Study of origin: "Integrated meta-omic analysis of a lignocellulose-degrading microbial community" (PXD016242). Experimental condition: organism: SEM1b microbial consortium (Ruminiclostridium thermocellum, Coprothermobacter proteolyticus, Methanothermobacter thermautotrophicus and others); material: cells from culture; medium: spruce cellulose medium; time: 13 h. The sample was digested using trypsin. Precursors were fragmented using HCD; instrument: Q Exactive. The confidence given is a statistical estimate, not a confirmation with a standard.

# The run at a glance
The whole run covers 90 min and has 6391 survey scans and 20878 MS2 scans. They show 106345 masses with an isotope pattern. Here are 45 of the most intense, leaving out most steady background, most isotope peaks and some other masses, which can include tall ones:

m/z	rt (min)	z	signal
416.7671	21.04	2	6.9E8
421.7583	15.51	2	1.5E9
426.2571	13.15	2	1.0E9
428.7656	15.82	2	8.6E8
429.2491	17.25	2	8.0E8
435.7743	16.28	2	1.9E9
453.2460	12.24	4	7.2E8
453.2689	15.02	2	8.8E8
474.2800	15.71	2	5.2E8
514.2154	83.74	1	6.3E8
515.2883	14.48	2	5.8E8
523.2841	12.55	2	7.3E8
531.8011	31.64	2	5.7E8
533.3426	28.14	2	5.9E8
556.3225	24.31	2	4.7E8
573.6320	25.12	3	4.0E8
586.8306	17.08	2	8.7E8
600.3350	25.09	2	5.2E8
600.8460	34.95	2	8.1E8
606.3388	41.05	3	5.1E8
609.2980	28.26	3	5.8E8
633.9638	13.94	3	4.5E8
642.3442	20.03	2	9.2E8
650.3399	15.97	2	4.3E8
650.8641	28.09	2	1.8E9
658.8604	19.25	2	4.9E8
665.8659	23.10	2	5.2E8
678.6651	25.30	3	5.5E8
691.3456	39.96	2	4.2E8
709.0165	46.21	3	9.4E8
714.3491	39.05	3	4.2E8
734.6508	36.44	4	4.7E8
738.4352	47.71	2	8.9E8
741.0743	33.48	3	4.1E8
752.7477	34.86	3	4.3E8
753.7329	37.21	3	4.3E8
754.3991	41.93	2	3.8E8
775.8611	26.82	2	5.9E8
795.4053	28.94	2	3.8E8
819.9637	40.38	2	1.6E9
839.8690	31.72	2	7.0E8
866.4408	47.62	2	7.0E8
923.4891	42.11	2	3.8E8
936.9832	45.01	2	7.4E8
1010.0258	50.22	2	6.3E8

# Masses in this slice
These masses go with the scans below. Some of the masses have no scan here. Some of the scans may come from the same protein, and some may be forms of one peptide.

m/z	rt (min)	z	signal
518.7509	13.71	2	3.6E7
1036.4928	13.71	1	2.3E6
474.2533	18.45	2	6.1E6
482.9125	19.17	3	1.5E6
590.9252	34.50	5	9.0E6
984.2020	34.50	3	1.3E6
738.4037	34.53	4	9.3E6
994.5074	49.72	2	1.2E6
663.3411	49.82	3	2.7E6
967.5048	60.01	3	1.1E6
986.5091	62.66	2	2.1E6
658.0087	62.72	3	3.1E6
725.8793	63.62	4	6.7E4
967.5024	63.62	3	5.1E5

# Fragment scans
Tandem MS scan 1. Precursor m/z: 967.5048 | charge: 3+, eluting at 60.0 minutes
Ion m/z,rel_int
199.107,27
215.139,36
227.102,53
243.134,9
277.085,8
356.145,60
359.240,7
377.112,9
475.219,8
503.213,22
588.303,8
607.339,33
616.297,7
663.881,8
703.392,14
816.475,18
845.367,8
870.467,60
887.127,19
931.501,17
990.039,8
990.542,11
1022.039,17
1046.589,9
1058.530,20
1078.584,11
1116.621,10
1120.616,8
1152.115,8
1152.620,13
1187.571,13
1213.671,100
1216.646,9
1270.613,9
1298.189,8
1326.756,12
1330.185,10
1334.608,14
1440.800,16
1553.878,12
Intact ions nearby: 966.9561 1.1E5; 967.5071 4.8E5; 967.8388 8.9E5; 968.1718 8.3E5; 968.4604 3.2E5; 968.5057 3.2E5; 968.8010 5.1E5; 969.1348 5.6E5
Rank 1: ELPEEFLNDM(ox)ILNLPGKDIMNVLAR - very strong
From: Citrate synthase (Cthe_3027, A3DJU4, Acetivibrio thermocellus)
Assignments: 199.11 internal-PE-CO, 215.14 a2, 227.10 internal-PE, 243.13 b2, 356.15 internal-PEE, 359.24 y3, 377.11 internal-NDM(ox), 503.21 internal-PEEF, 607.34 y11²⁺, 616.30 internal-PEEFL, 663.88 y12²⁺, 703.39 y6, 816.48 y7, 931.50 y8, 990.04 y18-CH4SO²⁺, 990.54 y18-CH4SO²⁺ 13C, 1022.04 y18²⁺, 1046.59 y19-CH4SO²⁺, 1078.58 y19²⁺, 1116.62 y10, 1152.12 y20²⁺, 1152.62 y20²⁺ 13C, 1213.67 y11, 1216.65 y21²⁺, 1326.76 y12, 1440.80 y13, 1553.88 y14
Probably co-isolated: GISPAEISEMEQALIM(ox)EGMPVEEIQR, charge 3, m/z 968.47; its peaks: 870.47 y7, 1058.53 y9, 1187.57 y10, 1334.61 y11

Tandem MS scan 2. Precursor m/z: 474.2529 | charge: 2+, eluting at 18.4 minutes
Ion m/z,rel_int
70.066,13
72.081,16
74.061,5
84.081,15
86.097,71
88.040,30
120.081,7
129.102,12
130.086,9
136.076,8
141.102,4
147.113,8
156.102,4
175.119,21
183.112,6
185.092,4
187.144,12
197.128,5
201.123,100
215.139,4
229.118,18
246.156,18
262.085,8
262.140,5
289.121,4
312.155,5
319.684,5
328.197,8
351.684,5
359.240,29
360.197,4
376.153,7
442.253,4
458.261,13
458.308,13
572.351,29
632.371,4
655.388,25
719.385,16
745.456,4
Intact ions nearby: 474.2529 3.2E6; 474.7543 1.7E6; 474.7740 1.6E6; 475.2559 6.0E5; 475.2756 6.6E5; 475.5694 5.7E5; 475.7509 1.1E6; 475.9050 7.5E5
Rank 1: DIM(ox)NVLAR - very strong
From: Citrate synthase (Cthe_3027, A3DJU4, Acetivibrio thermocellus)
Assignments: 72.08 V immonium, 86.10 L/I immonium, 88.04 a1, 175.12 y1, 201.12 a2, 229.12 b2, 246.16 y2, 262.09 internal-M(ox)N, 312.16 b3-CH4SO, 328.20 y6-CH4SO²⁺, 351.68 y6-NH3²⁺, 359.24 y3, 360.20 y6²⁺, 376.15 b3, 442.25 parent-CH4SO²⁺, 458.31 y4, 572.35 y5, 655.39 y6-CH4SO, 719.39 y6

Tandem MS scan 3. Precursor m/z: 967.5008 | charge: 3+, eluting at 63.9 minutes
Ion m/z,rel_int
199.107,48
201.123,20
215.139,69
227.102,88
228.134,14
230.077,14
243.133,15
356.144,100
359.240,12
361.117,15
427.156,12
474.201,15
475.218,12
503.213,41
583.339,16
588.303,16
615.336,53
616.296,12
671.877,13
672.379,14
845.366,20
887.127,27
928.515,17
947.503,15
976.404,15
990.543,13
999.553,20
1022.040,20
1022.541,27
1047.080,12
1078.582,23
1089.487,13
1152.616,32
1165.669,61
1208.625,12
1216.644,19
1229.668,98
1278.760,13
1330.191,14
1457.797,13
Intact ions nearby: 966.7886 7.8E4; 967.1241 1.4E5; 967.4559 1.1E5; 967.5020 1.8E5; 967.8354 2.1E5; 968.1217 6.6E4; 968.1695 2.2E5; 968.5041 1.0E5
Same precursor as scan 1, but 4 min later. A modification may sit on another residue here, which would move the fragments between the two sites. Recurring here: that scan's b2, y3, y18²⁺, y19²⁺ and y21²⁺.
Rank 1: ELPEEFLNDMILNLPGKDIM(ox)NVLAR - strong
From: Citrate synthase (Cthe_3027, A3DJU4, Acetivibrio thermocellus)
Assignments: 215.14 a2, 243.13 b2, 356.14 internal-PEE, 359.24 y3, 361.12 internal-NDM, 474.20 internal-LNDM, 503.21 internal-PEEF, 583.34 y11-CH4SO²⁺, 615.34 y11²⁺, 616.30 internal-PEEFL, 671.88 y12²⁺, 672.38 y12²⁺ 13C, 947.50 y8, 1022.04 y18²⁺, 1022.54 y18²⁺ 13C, 1078.58 y19²⁺, 1165.67 y11-CH4SO, 1216.64 y21²⁺, 1229.67 y11, 1278.76 y12-CH4SO

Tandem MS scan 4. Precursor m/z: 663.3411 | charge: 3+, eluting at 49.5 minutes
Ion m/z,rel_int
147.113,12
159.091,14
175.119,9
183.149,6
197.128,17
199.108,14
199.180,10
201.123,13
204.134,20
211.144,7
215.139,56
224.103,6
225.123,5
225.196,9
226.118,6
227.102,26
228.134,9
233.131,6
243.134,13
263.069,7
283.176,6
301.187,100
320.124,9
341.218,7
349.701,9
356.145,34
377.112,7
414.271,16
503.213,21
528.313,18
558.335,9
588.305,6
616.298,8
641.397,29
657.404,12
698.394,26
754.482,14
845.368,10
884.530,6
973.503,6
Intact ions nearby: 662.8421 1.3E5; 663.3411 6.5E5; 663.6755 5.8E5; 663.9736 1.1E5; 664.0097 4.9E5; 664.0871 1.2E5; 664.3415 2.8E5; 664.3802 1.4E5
Relative to scan 1, this peptide measures about 912.49 Da lighter. Recurring here: scan 1's b2. Shifted by that mass: scan 1's y10 to 204.13 (y2 here), y11 to 301.19 (y3 here), y12 to 414.27 (y4 here), y13 to 528.31 (y5 here), y14 to 641.40 (y6 here).
Rank 1: ELPEEFLNDM(ox)ILNLPGK - very strong
From: Citrate synthase (Cthe_3027, A3DJU4, Acetivibrio thermocellus)
Assignments: 147.11 y1, 183.15 internal-LP-CO, 199.11 internal-PE-CO, 204.13 y2, 211.14 internal-LP, 215.14 a2, 225.12 b2-H2O, 227.10 internal-PE, 228.13 internal-LN, 243.13 b2, 263.07 internal-DM(ox), 283.18 y3-H2O, 301.19 y3, 341.22 internal-ILN, 356.15 internal-PEE, 377.11 internal-NDM(ox), 414.27 y4, 503.21 internal-PEEF, 528.31 y5, 616.30 internal-PEEFL, 641.40 y6, 754.48 y7

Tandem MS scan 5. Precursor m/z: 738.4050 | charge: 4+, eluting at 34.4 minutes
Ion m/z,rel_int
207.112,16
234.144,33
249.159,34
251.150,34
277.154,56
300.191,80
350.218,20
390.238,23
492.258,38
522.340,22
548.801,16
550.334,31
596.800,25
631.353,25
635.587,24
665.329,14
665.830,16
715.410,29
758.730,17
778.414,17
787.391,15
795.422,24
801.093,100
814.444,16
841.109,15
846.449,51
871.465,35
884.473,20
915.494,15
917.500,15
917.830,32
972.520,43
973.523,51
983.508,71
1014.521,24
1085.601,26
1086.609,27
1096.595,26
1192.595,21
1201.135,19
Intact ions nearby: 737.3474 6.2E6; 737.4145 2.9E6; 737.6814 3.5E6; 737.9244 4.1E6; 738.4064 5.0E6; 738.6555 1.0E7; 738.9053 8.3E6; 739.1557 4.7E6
Rank 1: SLVIHPPRPELSTAENILHMLRPDSK - strong
From: Citrate synthase (Cthe_3027, A3DJU4, Acetivibrio thermocellus)
Assignments: 234.14 y2, 251.15 internal-IH, 300.19 b3, 350.22 internal-VIH, 492.26 y8²⁺, 522.34 a5, 548.80 y9²⁺, 550.33 b5, 715.41 y6, 801.09 y21³⁺, 814.44 b15²⁺, 846.45 y7, 871.47 b16²⁺, 884.47 y23³⁺, 917.50 y24³⁺, 917.83 y24³⁺ 13C, 983.51 y8, 1096.60 y9, 1201.14 y21²⁺

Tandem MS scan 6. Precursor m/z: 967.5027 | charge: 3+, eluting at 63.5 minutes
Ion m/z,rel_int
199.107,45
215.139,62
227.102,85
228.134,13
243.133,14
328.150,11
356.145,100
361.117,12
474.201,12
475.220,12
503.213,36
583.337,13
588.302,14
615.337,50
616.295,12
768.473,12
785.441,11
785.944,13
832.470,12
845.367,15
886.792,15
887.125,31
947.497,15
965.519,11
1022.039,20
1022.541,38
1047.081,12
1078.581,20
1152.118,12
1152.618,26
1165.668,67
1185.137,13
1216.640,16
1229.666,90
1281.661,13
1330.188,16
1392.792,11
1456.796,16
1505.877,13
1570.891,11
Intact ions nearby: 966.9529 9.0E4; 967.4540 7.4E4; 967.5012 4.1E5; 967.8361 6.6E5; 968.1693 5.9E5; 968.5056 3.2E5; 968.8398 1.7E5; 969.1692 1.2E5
Same precursor as scan 3 and at about the same time. Shared peaks include that scan's b2, y8, y11, y11²⁺, y18²⁺, y19²⁺ and y21²⁺.
Rank 1: ELPEEFLNDMILNLPGKDIM(ox)NVLAR - strong
From: Citrate synthase (Cthe_3027, A3DJU4, Acetivibrio thermocellus)
Assignments: 215.14 a2, 243.13 b2, 356.15 internal-PEE, 361.12 internal-NDM, 474.20 internal-LNDM, 503.21 internal-PEEF, 583.34 y11-CH4SO²⁺, 615.34 y11²⁺, 616.30 internal-PEEFL, 768.47 y7-CH4SO, 785.44 y14²⁺, 785.94 y14²⁺ 13C, 832.47 y7, 886.79 y23³⁺, 887.13 y23³⁺ 13C, 947.50 y8, 1022.04 y18²⁺, 1022.54 y18²⁺ 13C, 1078.58 y19²⁺, 1152.12 y20²⁺, 1152.62 y20²⁺ 13C, 1165.67 y11-CH4SO, 1216.64 y21²⁺, 1229.67 y11, 1392.79 y13-CH4SO, 1456.80 y13, 1505.88 y14-CH4SO

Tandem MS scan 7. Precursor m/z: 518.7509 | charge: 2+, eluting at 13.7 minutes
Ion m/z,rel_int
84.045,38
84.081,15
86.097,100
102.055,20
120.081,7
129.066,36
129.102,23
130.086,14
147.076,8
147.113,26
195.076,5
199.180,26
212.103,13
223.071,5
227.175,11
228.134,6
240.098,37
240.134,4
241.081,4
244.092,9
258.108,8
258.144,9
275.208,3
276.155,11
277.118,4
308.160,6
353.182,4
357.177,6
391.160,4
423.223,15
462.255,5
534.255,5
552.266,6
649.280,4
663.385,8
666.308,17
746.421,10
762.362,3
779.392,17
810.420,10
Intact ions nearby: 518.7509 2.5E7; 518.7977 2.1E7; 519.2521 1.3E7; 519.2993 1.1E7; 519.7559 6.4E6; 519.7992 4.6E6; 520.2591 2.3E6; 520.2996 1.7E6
Rank 1: EQLNEFEK - very strong
From: Citrate synthase (Cthe_3027, A3DJU4, Acetivibrio thermocellus)
Assignments: 84.05 E-H2O immonium, 84.08 K-NH3 immonium, 86.10 L/I immonium, 102.06 a1, 120.08 F immonium, 129.10 y1-H2O, 130.09 y1-NH3, 147.11 y1, 228.13 internal-LN, 240.10 b2-H2O, 241.08 b2-NH3, 244.09 internal-NE, 258.11 b2, 258.14 y2-H2O, 276.16 y2, 277.12 internal-EF, 353.18 b3-H2O, 357.18 internal-LNE, 391.16 internal-NEF, 423.22 y3, 534.26 y4-H2O, 552.27 y4, 649.28 y5-NH3, 666.31 y5, 762.36 y6-NH3, 779.39 y6

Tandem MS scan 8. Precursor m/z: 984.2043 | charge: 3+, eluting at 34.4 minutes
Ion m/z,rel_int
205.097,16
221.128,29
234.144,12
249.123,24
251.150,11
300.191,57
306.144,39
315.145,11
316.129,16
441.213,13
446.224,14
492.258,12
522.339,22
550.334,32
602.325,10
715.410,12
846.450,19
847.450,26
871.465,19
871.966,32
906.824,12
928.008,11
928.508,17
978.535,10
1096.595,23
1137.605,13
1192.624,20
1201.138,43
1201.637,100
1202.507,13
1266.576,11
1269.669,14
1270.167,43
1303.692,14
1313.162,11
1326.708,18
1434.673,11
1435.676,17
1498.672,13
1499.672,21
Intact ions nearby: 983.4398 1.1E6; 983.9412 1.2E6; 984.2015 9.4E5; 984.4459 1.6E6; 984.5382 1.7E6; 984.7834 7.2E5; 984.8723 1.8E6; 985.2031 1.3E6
Same neutral mass as scan 5, in a different charge state and at about the same time. The peaks in common include that scan's b5, b16²⁺, y2, y6, y7, y8²⁺, y9 and y21²⁺.
Rank 1: SLVIHPPRPELSTAENILHMLRPDSK - strong
From: Citrate synthase (Cthe_3027, A3DJU4, Acetivibrio thermocellus)
Assignments: 234.14 y2, 300.19 b3, 446.22 y4, 492.26 y8²⁺, 522.34 a5, 550.33 b5, 602.33 y5, 715.41 y6, 846.45 y7, 871.47 b16²⁺, 871.97 b16²⁺ 13C, 928.01 b17²⁺, 928.51 b17²⁺ 13C, 978.54 parent-NH3³⁺, 1096.60 y9, 1192.62 y21-NH3²⁺, 1201.14 y21²⁺, 1201.64 y21²⁺ 13C, 1269.67 y22²⁺

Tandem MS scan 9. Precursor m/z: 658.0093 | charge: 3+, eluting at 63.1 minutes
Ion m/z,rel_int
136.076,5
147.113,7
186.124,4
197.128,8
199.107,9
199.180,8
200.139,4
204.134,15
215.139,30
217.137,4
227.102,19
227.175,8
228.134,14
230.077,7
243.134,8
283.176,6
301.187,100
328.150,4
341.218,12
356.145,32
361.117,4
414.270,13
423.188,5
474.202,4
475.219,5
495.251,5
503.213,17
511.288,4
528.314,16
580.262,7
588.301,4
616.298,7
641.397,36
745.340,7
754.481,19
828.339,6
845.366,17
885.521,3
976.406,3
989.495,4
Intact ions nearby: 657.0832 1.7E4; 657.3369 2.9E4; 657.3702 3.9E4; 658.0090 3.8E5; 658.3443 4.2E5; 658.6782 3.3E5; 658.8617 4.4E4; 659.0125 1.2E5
Against scan 4, this peptide measures about 16.00 Da lighter. Shared peaks include scan 4's b2, y1, y2, y3, y4, y5, y6 and y7.
Rank 1: ELPEEFLNDMILNLPGK - very strong
From: Citrate synthase (Cthe_3027, A3DJU4, Acetivibrio thermocellus)
Assignments: 147.11 y1, 186.12 y2-H2O, 199.11 internal-PE-CO, 199.18 internal-IL-CO, 200.14 internal-LN-CO, 204.13 y2, 215.14 a2, 227.10 internal-PE, 227.18 internal-IL, 228.13 internal-LN, 230.08 internal-ND, 243.13 b2, 283.18 y3-H2O, 301.19 y3, 341.22 internal-ILN, 356.15 internal-PEE, 361.12 internal-NDM, 414.27 y4, 474.20 internal-LNDM, 503.21 internal-PEEF, 511.29 y5-NH3, 528.31 y5, 580.26 b5-H2O, 616.30 internal-PEEFL, 641.40 y6, 745.34 b6, 754.48 y7, 885.52 y8

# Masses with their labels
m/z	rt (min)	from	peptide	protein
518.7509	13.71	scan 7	EQLNEFEK	Citrate synthase (A3DJU4)
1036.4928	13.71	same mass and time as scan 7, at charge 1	EQLNEFEK	Citrate synthase (A3DJU4)
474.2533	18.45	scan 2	DIM(ox)NVLAR	Citrate synthase (A3DJU4)
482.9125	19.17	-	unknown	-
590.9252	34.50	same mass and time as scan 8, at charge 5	SLVIHPPRPELSTAENILHMLRPDSK	Citrate synthase (A3DJU4)
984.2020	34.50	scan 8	SLVIHPPRPELSTAENILHMLRPDSK	Citrate synthase (A3DJU4)
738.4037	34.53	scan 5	SLVIHPPRPELSTAENILHMLRPDSK	Citrate synthase (A3DJU4)
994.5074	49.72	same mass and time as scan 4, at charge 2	ELPEEFLNDM(ox)ILNLPGK	Citrate synthase (A3DJU4)
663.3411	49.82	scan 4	ELPEEFLNDM(ox)ILNLPGK	Citrate synthase (A3DJU4)
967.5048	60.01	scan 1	ELPEEFLNDM(ox)ILNLPGKDIMNVLAR	Citrate synthase (A3DJU4)
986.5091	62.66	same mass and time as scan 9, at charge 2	ELPEEFLNDMILNLPGK	Citrate synthase (A3DJU4)
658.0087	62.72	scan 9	ELPEEFLNDMILNLPGK	Citrate synthase (A3DJU4)
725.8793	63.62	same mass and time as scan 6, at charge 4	ELPEEFLNDMILNLPGKDIM(ox)NVLAR	Citrate synthase (A3DJU4)
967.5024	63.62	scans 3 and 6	ELPEEFLNDMILNLPGKDIM(ox)NVLAR	Citrate synthase (A3DJU4)

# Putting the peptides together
- Scans 1, 2, 3, 4, 5, 6, 7, 8 and 9: 5 peptides of Citrate synthase (Cthe_3027, A3DJU4, Acetivibrio thermocellus). These scans cover residues 114-121, 128-152 and 202-227 of its 456 residues.